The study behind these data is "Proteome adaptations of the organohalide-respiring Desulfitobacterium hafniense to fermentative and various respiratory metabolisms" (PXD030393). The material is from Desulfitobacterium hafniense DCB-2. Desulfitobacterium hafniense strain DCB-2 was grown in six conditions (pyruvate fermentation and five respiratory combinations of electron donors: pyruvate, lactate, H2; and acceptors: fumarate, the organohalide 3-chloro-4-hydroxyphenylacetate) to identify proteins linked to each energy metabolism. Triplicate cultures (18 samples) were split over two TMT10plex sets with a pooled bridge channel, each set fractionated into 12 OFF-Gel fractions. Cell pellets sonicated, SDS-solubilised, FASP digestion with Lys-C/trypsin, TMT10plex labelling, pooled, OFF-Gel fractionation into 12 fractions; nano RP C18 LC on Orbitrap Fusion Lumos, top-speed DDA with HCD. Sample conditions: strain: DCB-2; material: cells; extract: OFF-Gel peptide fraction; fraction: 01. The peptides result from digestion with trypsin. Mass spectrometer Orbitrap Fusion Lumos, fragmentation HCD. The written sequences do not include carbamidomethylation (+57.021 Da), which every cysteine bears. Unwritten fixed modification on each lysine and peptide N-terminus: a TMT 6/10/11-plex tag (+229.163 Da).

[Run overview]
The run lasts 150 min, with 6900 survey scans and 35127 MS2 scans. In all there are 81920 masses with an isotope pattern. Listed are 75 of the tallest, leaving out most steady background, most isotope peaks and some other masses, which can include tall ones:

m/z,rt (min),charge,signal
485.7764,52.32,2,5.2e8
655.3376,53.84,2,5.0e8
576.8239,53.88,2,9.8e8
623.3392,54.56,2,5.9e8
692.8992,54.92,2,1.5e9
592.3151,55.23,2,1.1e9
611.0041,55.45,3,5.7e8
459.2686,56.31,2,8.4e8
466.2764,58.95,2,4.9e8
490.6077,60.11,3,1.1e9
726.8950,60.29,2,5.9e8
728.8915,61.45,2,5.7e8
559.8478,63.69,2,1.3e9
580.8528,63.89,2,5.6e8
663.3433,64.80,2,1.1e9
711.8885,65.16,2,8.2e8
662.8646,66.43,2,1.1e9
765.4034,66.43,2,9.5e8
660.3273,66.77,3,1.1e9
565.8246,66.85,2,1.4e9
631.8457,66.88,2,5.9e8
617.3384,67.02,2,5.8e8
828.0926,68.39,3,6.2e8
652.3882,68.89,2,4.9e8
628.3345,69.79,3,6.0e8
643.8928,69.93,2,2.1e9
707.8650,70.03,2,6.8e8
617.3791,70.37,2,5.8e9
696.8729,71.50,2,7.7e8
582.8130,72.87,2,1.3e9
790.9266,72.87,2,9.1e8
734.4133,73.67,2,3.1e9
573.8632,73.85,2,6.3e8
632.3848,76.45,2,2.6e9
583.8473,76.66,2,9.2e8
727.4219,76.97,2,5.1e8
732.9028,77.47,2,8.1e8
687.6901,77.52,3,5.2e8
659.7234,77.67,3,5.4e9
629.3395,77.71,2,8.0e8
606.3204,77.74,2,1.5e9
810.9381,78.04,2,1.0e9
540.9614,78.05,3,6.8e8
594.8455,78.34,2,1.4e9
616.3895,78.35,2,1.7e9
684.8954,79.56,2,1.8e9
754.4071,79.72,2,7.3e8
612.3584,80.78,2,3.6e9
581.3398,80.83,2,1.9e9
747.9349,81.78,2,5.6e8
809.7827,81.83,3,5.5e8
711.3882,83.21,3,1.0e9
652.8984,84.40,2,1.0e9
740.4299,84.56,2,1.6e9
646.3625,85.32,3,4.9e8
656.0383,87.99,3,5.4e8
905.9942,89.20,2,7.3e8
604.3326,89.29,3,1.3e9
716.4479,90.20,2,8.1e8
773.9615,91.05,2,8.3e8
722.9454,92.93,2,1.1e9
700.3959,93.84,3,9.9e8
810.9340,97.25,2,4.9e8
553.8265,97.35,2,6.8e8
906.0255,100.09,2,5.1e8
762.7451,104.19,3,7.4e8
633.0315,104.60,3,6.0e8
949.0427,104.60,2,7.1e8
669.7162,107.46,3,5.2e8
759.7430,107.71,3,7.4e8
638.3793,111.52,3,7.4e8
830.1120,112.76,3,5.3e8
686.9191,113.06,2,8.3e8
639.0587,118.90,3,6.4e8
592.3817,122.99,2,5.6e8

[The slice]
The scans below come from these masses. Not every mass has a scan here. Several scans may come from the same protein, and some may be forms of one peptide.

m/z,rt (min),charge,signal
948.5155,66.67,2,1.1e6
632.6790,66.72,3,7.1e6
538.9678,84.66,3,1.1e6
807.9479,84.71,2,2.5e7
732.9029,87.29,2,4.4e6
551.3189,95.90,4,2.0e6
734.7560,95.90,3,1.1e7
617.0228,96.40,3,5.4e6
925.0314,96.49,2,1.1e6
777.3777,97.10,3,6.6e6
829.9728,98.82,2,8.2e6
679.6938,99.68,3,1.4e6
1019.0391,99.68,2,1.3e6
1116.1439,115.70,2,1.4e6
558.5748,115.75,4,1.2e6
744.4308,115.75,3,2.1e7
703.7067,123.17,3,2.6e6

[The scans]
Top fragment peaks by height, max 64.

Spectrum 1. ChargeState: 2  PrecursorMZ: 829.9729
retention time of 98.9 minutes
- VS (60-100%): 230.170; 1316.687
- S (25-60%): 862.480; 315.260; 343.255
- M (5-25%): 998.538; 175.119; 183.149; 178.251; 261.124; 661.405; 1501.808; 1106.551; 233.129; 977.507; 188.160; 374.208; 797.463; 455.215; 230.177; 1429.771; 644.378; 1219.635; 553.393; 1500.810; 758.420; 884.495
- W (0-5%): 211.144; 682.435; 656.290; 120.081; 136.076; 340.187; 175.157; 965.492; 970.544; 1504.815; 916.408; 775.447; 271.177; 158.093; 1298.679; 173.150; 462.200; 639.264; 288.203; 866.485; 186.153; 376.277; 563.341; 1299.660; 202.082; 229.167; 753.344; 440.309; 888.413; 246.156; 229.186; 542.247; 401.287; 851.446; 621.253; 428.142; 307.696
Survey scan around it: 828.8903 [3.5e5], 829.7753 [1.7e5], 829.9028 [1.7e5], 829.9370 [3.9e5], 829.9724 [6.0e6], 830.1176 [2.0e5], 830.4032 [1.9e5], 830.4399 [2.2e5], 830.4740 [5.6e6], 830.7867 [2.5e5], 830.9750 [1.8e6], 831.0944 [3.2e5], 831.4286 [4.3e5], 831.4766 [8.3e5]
Peak identities:
m/z 175.119: y1 +R
m/z 288.203: y2 +L
m/z 401.287: y3 +I
m/z 661.405: y5 +PY
m/z 775.447: y6 +N
m/z 862.480: y7 +S
m/z 977.507: y8 +D
m/z 1106.551: y9 +E
m/z 1219.635: y10 +I
m/z 1316.687: y11 +P
m/z 343.255: b1 +L
m/z 440.309: b2 +P
m/z 553.393: b3 +I
m/z 682.435: b4 +E
m/z 797.463: b5 +D
m/z 884.495: b6 +S
m/z 998.538: b7 +N
m/z 158.093: y1-NH3
m/z 271.177: y2-NH3
m/z 644.378: y5-NH3
m/z 758.420: y6-NH3
m/z 1298.679: y11-H2O
m/z 1299.660: y11-NH3
m/z 866.485: b6-H2O
m/z 315.260: a1
m/z 970.544: a7
m/z 183.149: int(PI-CO)
m/z 202.082: int(SN)
m/z 211.144: int(PI)
m/z 233.129: int(PY-CO)
m/z 261.124: int(PY)
m/z 340.187: int(PIE)
m/z 374.208: int(PYI)
m/z 455.215: int(PIED)
m/z 462.200: int(SNPY)
m/z 542.247: int(PIEDS)
m/z 656.290: int(PIEDSN)
m/z 136.076: imm. Y
m/z 230.170: tag ion
Shortlist:
1. LPIEDSNPYILR (confidence 0.99)
Protein: 4Fe-4S ferredoxin, iron-sulphur binding, conserved site (Dhaf_3777, B8FRN3)

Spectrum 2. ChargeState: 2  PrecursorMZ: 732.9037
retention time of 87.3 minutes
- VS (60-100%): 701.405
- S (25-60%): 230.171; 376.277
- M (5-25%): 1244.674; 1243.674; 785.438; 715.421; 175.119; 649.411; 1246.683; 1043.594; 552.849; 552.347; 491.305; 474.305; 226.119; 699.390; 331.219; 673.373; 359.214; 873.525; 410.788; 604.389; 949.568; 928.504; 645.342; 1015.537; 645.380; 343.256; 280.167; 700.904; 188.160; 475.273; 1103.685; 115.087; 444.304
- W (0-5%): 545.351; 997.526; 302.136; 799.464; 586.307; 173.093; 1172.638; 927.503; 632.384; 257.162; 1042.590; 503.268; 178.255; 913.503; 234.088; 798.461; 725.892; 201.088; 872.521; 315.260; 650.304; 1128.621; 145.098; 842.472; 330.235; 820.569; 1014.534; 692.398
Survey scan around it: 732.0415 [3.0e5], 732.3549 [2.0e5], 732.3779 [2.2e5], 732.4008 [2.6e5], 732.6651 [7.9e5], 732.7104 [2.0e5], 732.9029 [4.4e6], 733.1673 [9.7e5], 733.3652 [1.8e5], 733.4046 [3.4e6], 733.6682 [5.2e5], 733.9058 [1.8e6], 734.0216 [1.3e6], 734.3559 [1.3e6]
Peak identities:
m/z 175.119: y1 +R
m/z 474.305: y4 +SLV
m/z 359.214: b1 +E
m/z 503.268: b3 +GS
m/z 650.304: b4 +M(ox)
m/z 257.162: y2-NH3
m/z 1042.590: y10-CH4SO
m/z 586.307: b4-CH4SO
m/z 699.390: b5-CH4SO
m/z 798.461: b6-CH4SO
m/z 927.503: b7-CH4SO
m/z 1014.534: b8-CH4SO
m/z 331.219: a1
m/z 475.273: a3
m/z 700.904: parent-CH4SO 2+
m/z 230.171: tag ion
Shortlist:
1. EGSM(ox)IVESLVR (confidence 0.90)
Protein: Malonyl CoA-acyl carrier protein transacylase (Dhaf_3818, B8FRS4)

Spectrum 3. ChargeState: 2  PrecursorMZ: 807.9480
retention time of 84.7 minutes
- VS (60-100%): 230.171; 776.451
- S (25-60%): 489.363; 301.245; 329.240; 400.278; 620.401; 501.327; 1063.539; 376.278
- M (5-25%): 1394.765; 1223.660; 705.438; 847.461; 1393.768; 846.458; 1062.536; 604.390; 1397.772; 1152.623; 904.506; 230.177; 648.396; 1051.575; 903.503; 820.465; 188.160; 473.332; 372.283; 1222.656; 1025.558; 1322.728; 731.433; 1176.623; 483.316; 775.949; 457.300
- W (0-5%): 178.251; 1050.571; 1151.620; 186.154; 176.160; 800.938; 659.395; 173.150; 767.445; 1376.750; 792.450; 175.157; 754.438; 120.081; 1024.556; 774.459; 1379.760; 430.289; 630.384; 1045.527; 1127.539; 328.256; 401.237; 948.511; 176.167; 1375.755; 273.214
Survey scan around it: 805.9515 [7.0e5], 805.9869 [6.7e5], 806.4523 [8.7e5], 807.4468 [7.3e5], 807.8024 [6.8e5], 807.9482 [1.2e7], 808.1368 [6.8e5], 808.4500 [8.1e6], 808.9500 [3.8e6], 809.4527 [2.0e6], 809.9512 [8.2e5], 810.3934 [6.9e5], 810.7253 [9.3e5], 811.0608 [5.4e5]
Peak identities:
m/z 376.278: y1 +K
m/z 489.363: y2 +L
m/z 604.390: y3 +D
m/z 705.438: y4 +T
m/z 820.465: y5 +D
m/z 329.240: b1 +V
m/z 400.278: b2 +A
m/z 501.327: b3 +T
m/z 648.396: b4 +F
m/z 903.503: y6-CH4SO
m/z 1050.571: y7-CH4SO
m/z 1151.620: y8-CH4SO
m/z 1222.656: y9-CH4SO
m/z 483.316: b3-H2O
m/z 630.384: b4-H2O
m/z 731.433: b5-CH4SO
m/z 846.458: b6-CH4SO
m/z 1062.536: b8-CH4SO
m/z 301.245: a1
m/z 372.283: a2
m/z 473.332: a3
m/z 620.401: a4
m/z 775.949: parent-CH4SO 2+
m/z 120.081: imm. F
m/z 230.171: tag ion
Shortlist:
1. VATFM(ox)DTDLK (confidence 0.99)
Protein: 4Fe-4S ferredoxin, iron-sulphur binding, conserved site (Dhaf_3777, B8FRN3)

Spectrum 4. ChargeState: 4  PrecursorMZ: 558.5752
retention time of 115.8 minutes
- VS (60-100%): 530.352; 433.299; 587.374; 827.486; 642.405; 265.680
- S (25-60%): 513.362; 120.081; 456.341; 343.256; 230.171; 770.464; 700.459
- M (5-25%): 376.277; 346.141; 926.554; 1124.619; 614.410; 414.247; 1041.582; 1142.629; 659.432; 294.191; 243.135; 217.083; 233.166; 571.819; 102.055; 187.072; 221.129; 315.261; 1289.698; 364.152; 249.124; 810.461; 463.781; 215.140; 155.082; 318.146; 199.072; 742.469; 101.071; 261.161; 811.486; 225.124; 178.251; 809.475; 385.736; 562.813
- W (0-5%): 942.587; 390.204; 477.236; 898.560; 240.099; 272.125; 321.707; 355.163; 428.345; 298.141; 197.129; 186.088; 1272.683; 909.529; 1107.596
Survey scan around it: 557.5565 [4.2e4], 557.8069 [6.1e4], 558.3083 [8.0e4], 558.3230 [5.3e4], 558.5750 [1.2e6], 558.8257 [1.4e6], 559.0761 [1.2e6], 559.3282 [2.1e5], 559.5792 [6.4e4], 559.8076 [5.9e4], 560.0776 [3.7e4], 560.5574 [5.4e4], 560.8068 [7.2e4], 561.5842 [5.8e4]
Peak identities:
m/z 376.277: y1 +K
m/z 433.299: y2 +G
m/z 530.352: y3 +P
m/z 265.680: y3 2+
m/z 587.374: y4 +G
m/z 294.191: y4 2+
m/z 700.459: y5 +L
m/z 942.587: y7 +IE
m/z 343.256: b1 +L
m/z 456.341: b2 +L
m/z 513.362: b3 +G
m/z 642.405: b4 +E
m/z 770.464: b5 +Q
m/z 827.486: b6 +G
m/z 926.554: b7 +V
m/z 1041.582: b8 +D
m/z 1142.629: b9 +T
m/z 1289.698: b10 +F
m/z 811.486: y6-H2O
m/z 809.475: b6-H2O
m/z 810.461: b6-NH3
m/z 909.529: b7-NH3
m/z 1124.619: b9-H2O
m/z 1272.683: b10-NH3
m/z 315.261: a1
m/z 428.345: a2
m/z 614.410: a4
m/z 742.469: a5
m/z 898.560: a7
m/z 155.082: int(GP)
m/z 186.088: int(QG)
m/z 187.072: int(GE)
m/z 199.072: int(DT-H2O)
m/z 215.140: int(IE-CO)
m/z 217.083: int(DT)
m/z 221.129: int(TF-CO)
m/z 225.124: int(IE-H2O)
m/z 233.166: int(FI-CO)
m/z 243.135: int(IE)
m/z 249.124: int(TF)
m/z 261.161: int(FI)
m/z 272.125: int(GVD)
m/z 346.141: int(DTF-H2O)
m/z 364.152: int(DTF)
m/z 390.204: int(FIE)
m/z 477.236: int(DTFI)
m/z 101.071: imm. Q
m/z 102.055: imm. E
m/z 120.081: imm. F
m/z 230.171: tag ion
Shortlist:
1. LLGEQGVDTFIELGPGK (confidence 0.99)
Protein: Malonyl CoA-acyl carrier protein transacylase (Dhaf_3818, B8FRS4)

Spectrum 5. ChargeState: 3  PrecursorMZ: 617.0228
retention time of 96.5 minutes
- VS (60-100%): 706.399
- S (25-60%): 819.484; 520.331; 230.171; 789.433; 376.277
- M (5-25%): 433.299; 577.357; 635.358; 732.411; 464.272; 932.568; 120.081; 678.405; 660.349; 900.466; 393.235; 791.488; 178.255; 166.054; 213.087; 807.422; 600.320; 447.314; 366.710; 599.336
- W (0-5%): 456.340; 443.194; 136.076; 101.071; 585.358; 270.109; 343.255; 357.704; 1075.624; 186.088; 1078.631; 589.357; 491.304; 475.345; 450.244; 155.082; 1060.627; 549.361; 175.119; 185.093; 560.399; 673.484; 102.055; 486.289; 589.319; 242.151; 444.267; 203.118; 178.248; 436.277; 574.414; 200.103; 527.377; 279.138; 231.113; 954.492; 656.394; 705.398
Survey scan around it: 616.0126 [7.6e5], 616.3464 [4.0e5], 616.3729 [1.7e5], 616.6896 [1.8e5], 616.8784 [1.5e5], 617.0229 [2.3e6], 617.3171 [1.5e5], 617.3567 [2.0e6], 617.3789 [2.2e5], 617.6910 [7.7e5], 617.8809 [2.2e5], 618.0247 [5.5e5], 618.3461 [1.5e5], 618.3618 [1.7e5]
Peak identities:
m/z 376.277: y1 +K
m/z 433.299: y2 +G
m/z 520.331: y3 +S
m/z 635.358: y4 +D
m/z 732.411: y5 +P
m/z 366.710: y5 2+
m/z 789.433: y6 +G
m/z 393.235: b1 +Y
m/z 464.272: b2 +A
m/z 577.357: b3 +L
m/z 706.399: b4 +E
m/z 819.484: b5 +I
m/z 932.568: b6 +I
m/z 1060.627: b7 +Q
m/z 357.704: y5-H2O 2+
m/z 900.466: y7-NH3
m/z 450.244: y7-H2O 2+
m/z 436.277: a2
m/z 549.361: a3
m/z 678.405: a4
m/z 791.488: a5
m/z 155.082: int(GP)
m/z 185.093: int(PD-CO)
m/z 186.088: int(QG)
m/z 213.087: int(PD)
m/z 242.151: int(IQ)
m/z 270.109: int(GPD)
m/z 101.071: imm. Q
m/z 102.055: imm. E
m/z 136.076: imm. Y
m/z 230.171: tag ion
Shortlist:
1. YALEIIQGPDSGK (confidence 0.99)
Protein: FHA domain containing protein (Dhaf_3849, B8FS77)

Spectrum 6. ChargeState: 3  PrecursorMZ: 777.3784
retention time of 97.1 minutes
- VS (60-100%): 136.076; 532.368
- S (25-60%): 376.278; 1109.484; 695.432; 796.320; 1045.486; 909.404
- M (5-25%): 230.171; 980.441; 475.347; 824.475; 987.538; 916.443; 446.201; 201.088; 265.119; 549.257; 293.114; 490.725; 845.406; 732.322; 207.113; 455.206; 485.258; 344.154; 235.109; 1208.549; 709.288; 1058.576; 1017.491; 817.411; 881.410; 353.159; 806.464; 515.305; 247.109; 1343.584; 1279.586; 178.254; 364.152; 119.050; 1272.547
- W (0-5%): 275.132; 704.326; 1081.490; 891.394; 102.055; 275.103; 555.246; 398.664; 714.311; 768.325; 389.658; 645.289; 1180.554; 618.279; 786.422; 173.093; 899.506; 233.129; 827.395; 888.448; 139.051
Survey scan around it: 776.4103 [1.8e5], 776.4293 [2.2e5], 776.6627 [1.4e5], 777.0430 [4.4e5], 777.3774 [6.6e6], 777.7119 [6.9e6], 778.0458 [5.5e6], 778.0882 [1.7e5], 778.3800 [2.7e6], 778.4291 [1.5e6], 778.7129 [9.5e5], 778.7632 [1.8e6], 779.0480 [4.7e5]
Peak identities:
m/z 376.278: y1 +K
m/z 475.347: y2 +V
m/z 532.368: y3 +G
m/z 695.432: y4 +Y
m/z 824.475: y5 +E
m/z 987.538: y6 +Y
m/z 1058.576: y7 +A
m/z 549.257: b3 +M(ox)GD
m/z 709.288: b4 +C
m/z 796.320: b5 +S
m/z 909.404: b6 +L
m/z 980.441: b7 +A
m/z 1109.484: b8 +E
m/z 1272.547: b9 +Y
m/z 1343.584: b10 +A
m/z 806.464: y5-H2O
m/z 485.258: b3-CH4SO
m/z 645.289: b4-CH4SO
m/z 732.322: b5-CH4SO
m/z 845.406: b6-CH4SO
m/z 891.394: b6-H2O
m/z 916.443: b7-CH4SO
m/z 1045.486: b8-CH4SO
m/z 1208.549: b9-CH4SO
m/z 1279.586: b10-CH4SO
m/z 768.325: a5
m/z 881.410: a6
m/z 1081.490: a8
m/z 173.093: int(AE-CO)
m/z 201.088: int(AE)
m/z 207.113: int(YA-CO)
m/z 235.109: int(YA)
m/z 265.119: int(EY-CO)
m/z 275.103: int(EY-H2O)
m/z 293.114: int(EY)
m/z 364.152: int(AEY)
m/z 102.055: imm. E
m/z 136.076: imm. Y
m/z 230.171: tag ion
Shortlist:
1. M(ox)GDCSLAEYAYEYGVK (confidence 0.99)
Protein: 4Fe-4S ferredoxin, iron-sulphur binding, conserved site (Dhaf_3777, B8FRN3)

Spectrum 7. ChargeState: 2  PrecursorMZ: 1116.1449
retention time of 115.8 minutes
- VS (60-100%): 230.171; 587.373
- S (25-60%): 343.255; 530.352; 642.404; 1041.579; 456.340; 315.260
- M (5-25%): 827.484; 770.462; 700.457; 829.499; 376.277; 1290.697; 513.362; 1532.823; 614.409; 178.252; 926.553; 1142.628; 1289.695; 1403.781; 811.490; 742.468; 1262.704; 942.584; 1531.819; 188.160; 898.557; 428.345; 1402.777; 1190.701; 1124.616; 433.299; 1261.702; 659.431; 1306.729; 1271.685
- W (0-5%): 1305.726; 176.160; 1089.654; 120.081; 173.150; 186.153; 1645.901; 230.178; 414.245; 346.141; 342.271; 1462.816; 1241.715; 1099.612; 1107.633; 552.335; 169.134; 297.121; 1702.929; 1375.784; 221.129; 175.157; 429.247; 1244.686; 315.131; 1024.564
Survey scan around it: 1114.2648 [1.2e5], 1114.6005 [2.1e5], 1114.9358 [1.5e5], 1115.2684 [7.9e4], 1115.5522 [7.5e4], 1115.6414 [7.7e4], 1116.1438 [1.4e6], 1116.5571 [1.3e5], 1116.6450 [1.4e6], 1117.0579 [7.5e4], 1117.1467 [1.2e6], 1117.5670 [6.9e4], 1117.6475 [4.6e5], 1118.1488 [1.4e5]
Same neutral mass as scan 4, in a different charge state and at about the same time. Recurring here: that scan's b9, b10, y1, y2, y3, y4, y5 and y7.
Peak identities:
m/z 376.277: y1 +K
m/z 433.299: y2 +G
m/z 530.352: y3 +P
m/z 587.373: y4 +G
m/z 700.457: y5 +L
m/z 829.499: y6 +E
m/z 942.584: y7 +I
m/z 1089.654: y8 +F
m/z 1190.701: y9 +T
m/z 1305.726: y10 +D
m/z 343.255: b1 +L
m/z 456.340: b2 +L
m/z 513.362: b3 +G
m/z 642.404: b4 +E
m/z 770.462: b5 +Q
m/z 827.484: b6 +G
m/z 926.553: b7 +V
m/z 1041.579: b8 +D
m/z 1142.628: b9 +T
m/z 1289.695: b10 +F
m/z 1402.777: b11 +I
m/z 1531.819: b12 +E
m/z 811.490: y6-H2O
m/z 1124.616: b9-H2O
m/z 1271.685: b10-H2O
m/z 315.260: a1
m/z 428.345: a2
m/z 614.409: a4
m/z 742.468: a5
m/z 898.557: a7
m/z 1261.702: a10
m/z 1107.633: parent-NH3 2+
m/z 297.121: int(GEQ-H2O)
m/z 315.131: int(GEQ)
m/z 120.081: imm. F
m/z 230.171: tag ion
m/z 1262.704: a10 iso1
m/z 1290.697: b10 iso1
m/z 1306.729: y10 iso1
m/z 1403.781: b11 iso1
Shortlist:
1. LLGEQGVDTFIELGPGK (confidence 0.99)
Protein: Malonyl CoA-acyl carrier protein transacylase (Dhaf_3818, B8FRS4)

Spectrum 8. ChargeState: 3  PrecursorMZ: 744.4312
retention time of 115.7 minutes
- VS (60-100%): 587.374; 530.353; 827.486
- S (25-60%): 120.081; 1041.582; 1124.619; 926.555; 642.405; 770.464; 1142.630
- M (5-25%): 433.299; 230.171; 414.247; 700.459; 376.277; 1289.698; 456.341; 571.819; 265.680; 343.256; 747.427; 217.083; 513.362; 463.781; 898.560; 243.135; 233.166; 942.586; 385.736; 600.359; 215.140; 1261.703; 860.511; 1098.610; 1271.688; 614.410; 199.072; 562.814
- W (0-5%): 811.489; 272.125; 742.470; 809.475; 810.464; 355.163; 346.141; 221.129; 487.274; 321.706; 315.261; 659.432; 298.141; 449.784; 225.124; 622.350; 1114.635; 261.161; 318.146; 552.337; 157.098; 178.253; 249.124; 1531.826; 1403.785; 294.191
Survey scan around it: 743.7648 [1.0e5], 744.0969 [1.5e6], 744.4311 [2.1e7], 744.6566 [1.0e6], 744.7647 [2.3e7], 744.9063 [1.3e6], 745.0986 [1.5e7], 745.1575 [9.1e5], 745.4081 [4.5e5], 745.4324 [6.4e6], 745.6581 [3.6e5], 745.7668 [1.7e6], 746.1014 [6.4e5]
The same neutral mass as scan 4, at another charge and at about the same time. The peaks in common include that scan's y1, y2, y3, y3 2+, y4, y4 2+, y5 and y7.
Peak identities:
m/z 376.277: y1 +K
m/z 433.299: y2 +G
m/z 530.353: y3 +P
m/z 265.680: y3 2+
m/z 587.374: y4 +G
m/z 294.191: y4 2+
m/z 700.459: y5 +L
m/z 942.586: y7 +IE
m/z 343.256: b1 +L
m/z 456.341: b2 +L
m/z 513.362: b3 +G
m/z 642.405: b4 +E
m/z 770.464: b5 +Q
m/z 827.486: b6 +G
m/z 926.555: b7 +V
m/z 1041.582: b8 +D
m/z 1142.630: b9 +T
m/z 1289.698: b10 +F
m/z 1531.826: b12 +IE
m/z 811.489: y6-H2O
m/z 809.475: b6-H2O
m/z 810.464: b6-NH3
m/z 1124.619: b9-H2O
m/z 1271.688: b10-H2O
m/z 315.261: a1
m/z 614.410: a4
m/z 742.470: a5
m/z 898.560: a7
m/z 1114.635: a9
m/z 1261.703: a10
m/z 157.098: int(GV)
m/z 199.072: int(DT-H2O)
m/z 215.140: int(IE-CO)
m/z 217.083: int(DT)
m/z 221.129: int(TF-CO)
m/z 225.124: int(IE-H2O)
m/z 233.166: int(FI-CO)
m/z 243.135: int(IE)
m/z 249.124: int(TF)
m/z 261.161: int(FI)
m/z 272.125: int(GVD)
m/z 120.081: imm. F
m/z 230.171: tag ion
Shortlist:
1. LLGEQGVDTFIELGPGK (confidence 0.99)
Protein: Malonyl CoA-acyl carrier protein transacylase (Dhaf_3818, B8FRS4)

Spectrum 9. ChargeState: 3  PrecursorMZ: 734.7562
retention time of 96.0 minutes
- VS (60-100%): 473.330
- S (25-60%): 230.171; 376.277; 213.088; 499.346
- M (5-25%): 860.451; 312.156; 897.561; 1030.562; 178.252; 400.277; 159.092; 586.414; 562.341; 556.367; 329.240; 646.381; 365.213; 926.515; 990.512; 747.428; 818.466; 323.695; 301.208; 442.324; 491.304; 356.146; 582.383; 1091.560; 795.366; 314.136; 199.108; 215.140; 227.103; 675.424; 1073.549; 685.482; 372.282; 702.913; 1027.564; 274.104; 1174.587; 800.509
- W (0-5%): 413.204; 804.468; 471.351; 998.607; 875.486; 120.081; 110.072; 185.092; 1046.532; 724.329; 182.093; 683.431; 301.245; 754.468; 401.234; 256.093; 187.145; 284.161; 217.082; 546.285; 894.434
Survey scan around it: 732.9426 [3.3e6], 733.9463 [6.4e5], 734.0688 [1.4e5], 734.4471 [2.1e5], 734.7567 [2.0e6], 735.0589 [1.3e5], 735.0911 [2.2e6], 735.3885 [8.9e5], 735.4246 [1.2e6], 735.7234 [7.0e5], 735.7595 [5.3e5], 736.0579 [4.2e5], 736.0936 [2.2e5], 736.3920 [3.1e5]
Peak identities:
m/z 376.277: y1 +K
m/z 473.330: y2 +P
m/z 586.414: y3 +L
m/z 685.482: y4 +V
m/z 800.509: y5 +D
m/z 897.561: y6 +P
m/z 998.607: y7 +T
m/z 301.208: b1 +A
m/z 400.277: b2 +V
m/z 499.346: b3 +V
m/z 646.381: b4 +M(ox)
m/z 747.428: b5 +T
m/z 818.466: b6 +A
m/z 875.486: b7 +G
m/z 990.512: b8 +D
m/z 1091.560: b9 +T
m/z 582.383: b4-CH4SO
m/z 683.431: b5-CH4SO
m/z 754.468: b6-CH4SO
m/z 926.515: b8-CH4SO
m/z 1027.564: b9-CH4SO
m/z 1073.549: b9-H2O
m/z 372.282: a2
m/z 471.351: a3
m/z 185.092: int(PD-CO)
m/z 187.145: int(TI-CO)
m/z 199.108: int(TP)
m/z 213.088: int(PD)
m/z 215.140: int(TI)
m/z 217.082: int(DT)
m/z 256.093: int(GDT-H2O)
m/z 274.104: int(GDT)
m/z 312.156: int(PDV)
m/z 314.136: int(TPD)
m/z 413.204: int(TPDV)
m/z 230.171: tag ion
Shortlist:
1. AVVM(ox)TAGDTITPDVLPK (confidence 0.99)
Protein: Sigma54 specific transcriptional regulator, Fis family (Dhaf_4608, B8FXK8)

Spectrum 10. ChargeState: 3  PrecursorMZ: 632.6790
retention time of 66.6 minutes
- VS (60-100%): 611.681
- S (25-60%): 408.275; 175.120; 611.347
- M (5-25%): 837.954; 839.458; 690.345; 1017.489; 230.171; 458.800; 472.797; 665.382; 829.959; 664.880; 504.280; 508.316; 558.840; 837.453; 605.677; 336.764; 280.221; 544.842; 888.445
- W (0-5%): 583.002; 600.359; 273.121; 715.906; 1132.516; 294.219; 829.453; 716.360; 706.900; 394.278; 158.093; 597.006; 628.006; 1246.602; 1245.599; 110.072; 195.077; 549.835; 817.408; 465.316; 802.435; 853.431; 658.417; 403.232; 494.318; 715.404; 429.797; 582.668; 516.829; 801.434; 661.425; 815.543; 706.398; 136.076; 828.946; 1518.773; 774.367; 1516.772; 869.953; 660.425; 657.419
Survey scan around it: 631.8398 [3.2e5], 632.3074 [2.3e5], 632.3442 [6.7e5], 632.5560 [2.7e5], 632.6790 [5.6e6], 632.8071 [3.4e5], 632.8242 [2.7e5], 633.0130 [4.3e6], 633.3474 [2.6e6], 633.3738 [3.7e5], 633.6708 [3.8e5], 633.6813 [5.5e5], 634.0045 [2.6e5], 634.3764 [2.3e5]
Peak identities:
m/z 175.120: y1 +R
m/z 403.232: y3 +LD
m/z 504.280: y4 +T
m/z 294.219: b1 2+ +K
m/z 815.543: b3 +ID
m/z 408.275: b3 2+
m/z 472.797: b4 2+ +E
m/z 508.316: b5 2+ +A
m/z 558.840: b6 2+ +T
m/z 158.093: y1-NH3
m/z 273.121: y2-NH3
m/z 716.360: y6-CH4SO
m/z 817.408: y7-CH4SO
m/z 888.445: y8-CH4SO
m/z 1017.489: y9-CH4SO
m/z 1132.516: y10-CH4SO
m/z 1245.599: y11-CH4SO
m/z 549.835: b6-H2O 2+
m/z 611.347: parent-CH4SO 3+
m/z 230.171: tag ion
m/z 1246.602: y11-CH4SO iso1
Shortlist:
1. KIDEATM(ox)ETLDR (confidence 0.99)
Protein: Sigma54 specific transcriptional regulator, Fis family (Dhaf_4608, B8FXK8)

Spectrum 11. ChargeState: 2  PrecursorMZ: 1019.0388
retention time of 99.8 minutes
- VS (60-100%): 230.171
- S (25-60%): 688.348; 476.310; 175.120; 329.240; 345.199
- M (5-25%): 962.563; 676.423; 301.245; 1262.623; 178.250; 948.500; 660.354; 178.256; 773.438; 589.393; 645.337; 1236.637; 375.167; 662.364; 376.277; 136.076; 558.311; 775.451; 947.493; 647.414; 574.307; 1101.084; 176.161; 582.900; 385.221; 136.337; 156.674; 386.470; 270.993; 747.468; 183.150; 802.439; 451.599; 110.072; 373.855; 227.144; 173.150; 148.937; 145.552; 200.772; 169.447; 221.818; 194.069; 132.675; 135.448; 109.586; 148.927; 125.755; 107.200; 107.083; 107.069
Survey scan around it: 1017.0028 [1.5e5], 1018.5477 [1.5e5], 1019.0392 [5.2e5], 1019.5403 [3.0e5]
Peak identities:
m/z 175.120: y1 +R
m/z 662.364: y5
m/z 775.451: y6 +L
m/z 1236.637: y10
m/z 345.199: b1 +D
m/z 574.307: b3 +QT
m/z 688.348: b4 +N
m/z 948.500: b6 +IF
m/z 1262.623: b9 +QGE
m/z 385.221: y3-NH3
m/z 645.337: y5-NH3
m/z 660.354: a4
m/z 375.167: int(PYN)
m/z 136.076: imm. Y
m/z 230.171: tag ion
Shortlist:
1. DQTNIFQGELPYNLR (confidence 0.98)
Protein: FHA domain containing protein (Dhaf_3849, B8FS77)

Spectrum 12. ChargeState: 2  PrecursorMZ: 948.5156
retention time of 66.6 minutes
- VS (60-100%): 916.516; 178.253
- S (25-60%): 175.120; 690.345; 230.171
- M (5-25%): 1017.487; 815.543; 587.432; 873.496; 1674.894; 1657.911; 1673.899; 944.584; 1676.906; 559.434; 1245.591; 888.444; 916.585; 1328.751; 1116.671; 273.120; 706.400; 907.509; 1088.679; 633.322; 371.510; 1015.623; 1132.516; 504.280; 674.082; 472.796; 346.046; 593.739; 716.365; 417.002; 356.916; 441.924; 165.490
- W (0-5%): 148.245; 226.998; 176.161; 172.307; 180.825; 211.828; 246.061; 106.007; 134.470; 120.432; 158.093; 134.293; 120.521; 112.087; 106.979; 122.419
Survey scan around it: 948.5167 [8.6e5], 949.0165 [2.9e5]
The same neutral mass as scan 10, in a different charge state and at about the same time. Recurring here: that scan's b3, y1 and y4.
Peak identities:
m/z 175.120: y1 +R
m/z 504.280: y4 +TLD
m/z 633.322: y5 +E
m/z 587.432: b1 +K
m/z 815.543: b3 +ID
m/z 944.584: b4 +E
m/z 1015.623: b5 +A
m/z 1116.671: b6 +T
m/z 158.093: y1-NH3
m/z 273.120: y2-NH3
m/z 716.365: y6-CH4SO
m/z 888.444: y8-CH4SO
m/z 1017.487: y9-CH4SO
m/z 1132.516: y10-CH4SO
m/z 1328.751: b8-CH4SO
m/z 1657.911: b11-CH4SO
m/z 559.434: a1
m/z 916.585: a4
m/z 1088.679: a6
m/z 916.516: parent-CH4SO 2+
m/z 112.087: imm. R-NH3
m/z 230.171: tag ion
Shortlist:
1. KIDEATM(ox)ETLDR (confidence 0.99)
Protein: Sigma54 specific transcriptional regulator, Fis family (Dhaf_4608, B8FXK8)

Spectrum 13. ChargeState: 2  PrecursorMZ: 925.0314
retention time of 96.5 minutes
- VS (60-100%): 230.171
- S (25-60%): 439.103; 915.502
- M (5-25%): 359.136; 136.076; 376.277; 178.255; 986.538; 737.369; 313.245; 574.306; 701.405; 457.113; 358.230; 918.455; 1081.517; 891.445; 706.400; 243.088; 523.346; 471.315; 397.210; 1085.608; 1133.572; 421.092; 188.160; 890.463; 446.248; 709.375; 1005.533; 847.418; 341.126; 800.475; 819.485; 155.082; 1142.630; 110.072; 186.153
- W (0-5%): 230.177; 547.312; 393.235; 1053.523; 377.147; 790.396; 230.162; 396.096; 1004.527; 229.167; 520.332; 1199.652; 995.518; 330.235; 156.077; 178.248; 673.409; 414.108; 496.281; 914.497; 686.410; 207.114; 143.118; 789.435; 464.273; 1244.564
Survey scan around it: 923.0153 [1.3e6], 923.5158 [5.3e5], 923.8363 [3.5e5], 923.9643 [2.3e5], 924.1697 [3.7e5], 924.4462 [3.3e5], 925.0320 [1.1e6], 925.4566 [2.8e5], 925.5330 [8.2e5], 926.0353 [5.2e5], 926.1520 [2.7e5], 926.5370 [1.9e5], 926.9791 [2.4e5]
The same neutral mass as scan 5, in a different charge state and at about the same time. Shared peaks include scan 5's b1, b2, b4, b5, y1, y3 and y6.
Peak identities:
m/z 376.277: y1 +K
m/z 520.332: y3 +SG
m/z 789.435: y6 +GPD
m/z 393.235: b1 +Y
m/z 464.273: b2 +A
m/z 706.400: b4 +LE
m/z 819.485: b5 +I
m/z 136.076: imm. Y
m/z 230.171: tag ion
Shortlist:
1. YALEIIQGPDSGK (confidence 0.90)
Protein: FHA domain containing protein (Dhaf_3849, B8FS77)

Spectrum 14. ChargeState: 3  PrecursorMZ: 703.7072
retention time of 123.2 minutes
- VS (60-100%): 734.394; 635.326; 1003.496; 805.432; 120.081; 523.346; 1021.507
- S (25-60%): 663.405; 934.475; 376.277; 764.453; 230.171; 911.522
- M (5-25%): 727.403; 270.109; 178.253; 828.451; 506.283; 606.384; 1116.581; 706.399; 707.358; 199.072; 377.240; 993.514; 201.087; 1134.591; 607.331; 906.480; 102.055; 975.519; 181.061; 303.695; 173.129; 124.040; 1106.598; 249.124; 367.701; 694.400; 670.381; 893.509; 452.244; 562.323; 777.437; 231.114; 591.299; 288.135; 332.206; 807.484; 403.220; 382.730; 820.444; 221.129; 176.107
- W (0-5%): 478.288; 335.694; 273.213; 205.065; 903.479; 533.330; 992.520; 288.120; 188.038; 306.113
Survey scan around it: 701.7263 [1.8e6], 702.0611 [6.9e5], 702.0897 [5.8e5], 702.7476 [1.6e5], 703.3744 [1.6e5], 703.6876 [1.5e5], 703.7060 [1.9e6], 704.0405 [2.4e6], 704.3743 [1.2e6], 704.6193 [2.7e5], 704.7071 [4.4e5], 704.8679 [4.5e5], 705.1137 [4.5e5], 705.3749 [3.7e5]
Peak identities:
m/z 376.277: y1 +K
m/z 523.346: y2 +F
m/z 670.381: y3 +M(ox)
m/z 335.694: y3 2+
m/z 727.403: y4 +G
m/z 828.451: y5 +T
m/z 975.519: y6 +F
m/z 377.240: b1 +F
m/z 506.283: b2 +E
m/z 635.326: b3 +E
m/z 734.394: b4 +V
m/z 805.432: b5 +A
m/z 934.475: b6 +E
m/z 1021.507: b7 +S
m/z 1134.591: b8 +L
m/z 606.384: y3-CH4SO
m/z 303.695: y3-CH4SO 2+
m/z 663.405: y4-CH4SO
m/z 764.453: y5-CH4SO
m/z 911.522: y6-CH4SO
m/z 1003.496: b7-H2O
m/z 1116.581: b8-H2O
m/z 478.288: a2
m/z 607.331: a3
m/z 706.399: a4
m/z 777.437: a5
m/z 906.480: a6
m/z 993.514: a7
m/z 1106.598: a8
m/z 201.087: int(AE)
m/z 205.065: int(GM(ox))
m/z 221.129: int(FT-CO)
m/z 231.114: int(FT-H2O)
m/z 249.124: int(FT)
m/z 270.109: int(AES-H2O)
m/z 288.120: int(AES)
m/z 306.113: int(TGM(ox))
m/z 102.055: imm. E
m/z 120.081: imm. F
m/z 230.171: tag ion
Shortlist:
1. FEEVAESLFTGM(ox)FK (confidence 0.99)
Protein: FHA domain containing protein (Dhaf_3849, B8FS77)

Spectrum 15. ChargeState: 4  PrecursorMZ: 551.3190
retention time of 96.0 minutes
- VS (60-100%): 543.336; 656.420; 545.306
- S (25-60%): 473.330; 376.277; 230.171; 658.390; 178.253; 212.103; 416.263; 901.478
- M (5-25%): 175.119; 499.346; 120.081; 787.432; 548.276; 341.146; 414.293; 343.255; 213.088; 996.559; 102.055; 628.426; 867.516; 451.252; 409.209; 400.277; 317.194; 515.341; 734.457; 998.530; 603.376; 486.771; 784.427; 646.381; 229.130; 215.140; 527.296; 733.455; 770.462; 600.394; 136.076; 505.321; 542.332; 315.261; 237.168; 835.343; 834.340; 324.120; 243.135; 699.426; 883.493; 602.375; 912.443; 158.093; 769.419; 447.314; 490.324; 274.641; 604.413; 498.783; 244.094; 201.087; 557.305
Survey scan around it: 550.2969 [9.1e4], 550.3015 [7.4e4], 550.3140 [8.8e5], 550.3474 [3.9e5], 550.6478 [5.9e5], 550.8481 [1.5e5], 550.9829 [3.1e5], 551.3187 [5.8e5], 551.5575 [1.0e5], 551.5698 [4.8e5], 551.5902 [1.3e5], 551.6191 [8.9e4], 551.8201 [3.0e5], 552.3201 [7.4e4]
The same neutral mass as scan 9, at another charge and at about the same time. Recurring here: that scan's b2, b3, b4, y1 and y2.
Peak identities:
m/z 376.277: y1 +K
m/z 473.330: y2 +P
m/z 237.168: y2 2+
m/z 400.277: b2 +AV
m/z 499.346: b3 +V
m/z 646.381: b4 +M(ox)
m/z 230.171: tag ion
Shortlist:
1. AVVM(ox)TAGDTITPDVLPK (confidence 0.90)
Protein: Sigma54 specific transcriptional regulator, Fis family (Dhaf_4608, B8FXK8)

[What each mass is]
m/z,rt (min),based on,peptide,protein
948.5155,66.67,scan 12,KIDEATM(ox)ETLDR,"Sigma54 specific transcriptional regulator, Fis family (B8FXK8)"
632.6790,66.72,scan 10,KIDEATM(ox)ETLDR,"Sigma54 specific transcriptional regulator, Fis family (B8FXK8)"
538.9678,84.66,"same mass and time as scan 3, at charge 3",VATFM(ox)DTDLK,"4Fe-4S ferredoxin, iron-sulphur binding, conserved site (B8FRN3)"
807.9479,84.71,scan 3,VATFM(ox)DTDLK,"4Fe-4S ferredoxin, iron-sulphur binding, conserved site (B8FRN3)"
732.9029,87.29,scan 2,EGSM(ox)IVESLVR,Malonyl CoA-acyl carrier protein transacylase (B8FRS4)
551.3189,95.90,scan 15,AVVM(ox)TAGDTITPDVLPK,"Sigma54 specific transcriptional regulator, Fis family (B8FXK8)"
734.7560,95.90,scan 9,AVVM(ox)TAGDTITPDVLPK,"Sigma54 specific transcriptional regulator, Fis family (B8FXK8)"
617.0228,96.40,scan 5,YALEIIQGPDSGK,FHA domain containing protein (B8FS77)
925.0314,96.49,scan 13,YALEIIQGPDSGK,FHA domain containing protein (B8FS77)
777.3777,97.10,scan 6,M(ox)GDCSLAEYAYEYGVK,"4Fe-4S ferredoxin, iron-sulphur binding, conserved site (B8FRN3)"
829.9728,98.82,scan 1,LPIEDSNPYILR,"4Fe-4S ferredoxin, iron-sulphur binding, conserved site (B8FRN3)"
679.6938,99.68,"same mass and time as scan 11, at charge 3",DQTNIFQGELPYNLR,FHA domain containing protein (B8FS77)
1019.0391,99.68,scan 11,DQTNIFQGELPYNLR,FHA domain containing protein (B8FS77)
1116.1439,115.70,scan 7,LLGEQGVDTFIELGPGK,Malonyl CoA-acyl carrier protein transacylase (B8FRS4)
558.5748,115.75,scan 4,LLGEQGVDTFIELGPGK,Malonyl CoA-acyl carrier protein transacylase (B8FRS4)
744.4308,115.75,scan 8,LLGEQGVDTFIELGPGK,Malonyl CoA-acyl carrier protein transacylase (B8FRS4)
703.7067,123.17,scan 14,FEEVAESLFTGM(ox)FK,FHA domain containing protein (B8FS77)

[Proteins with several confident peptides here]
- Scans 1, 3 and 6: 3 peptides of 4Fe-4S ferredoxin, iron-sulphur binding, conserved site (Dhaf_3777, B8FRN3). These scans cover residues 106-121, 132-143 and 178-187 of its 310 residues.
- Scans 2, 4, 7 and 8: 2 peptides of Malonyl CoA-acyl carrier protein transacylase (Dhaf_3818, B8FRS4). These scans cover residues 239-249 and 263-279 of its 313 residues.
- Scans 5, 11, 13 and 14: 3 peptides of FHA domain containing protein (Dhaf_3849, B8FS77). These scans cover residues 7-20, 149-163 and 174-186 of its 267 residues.
- Scans 9, 10, 12 and 15: 2 peptides of Sigma54 specific transcriptional regulator, Fis family (Dhaf_4608, B8FXK8). These scans cover residues 546-557 and 574-590 of its 666 residues.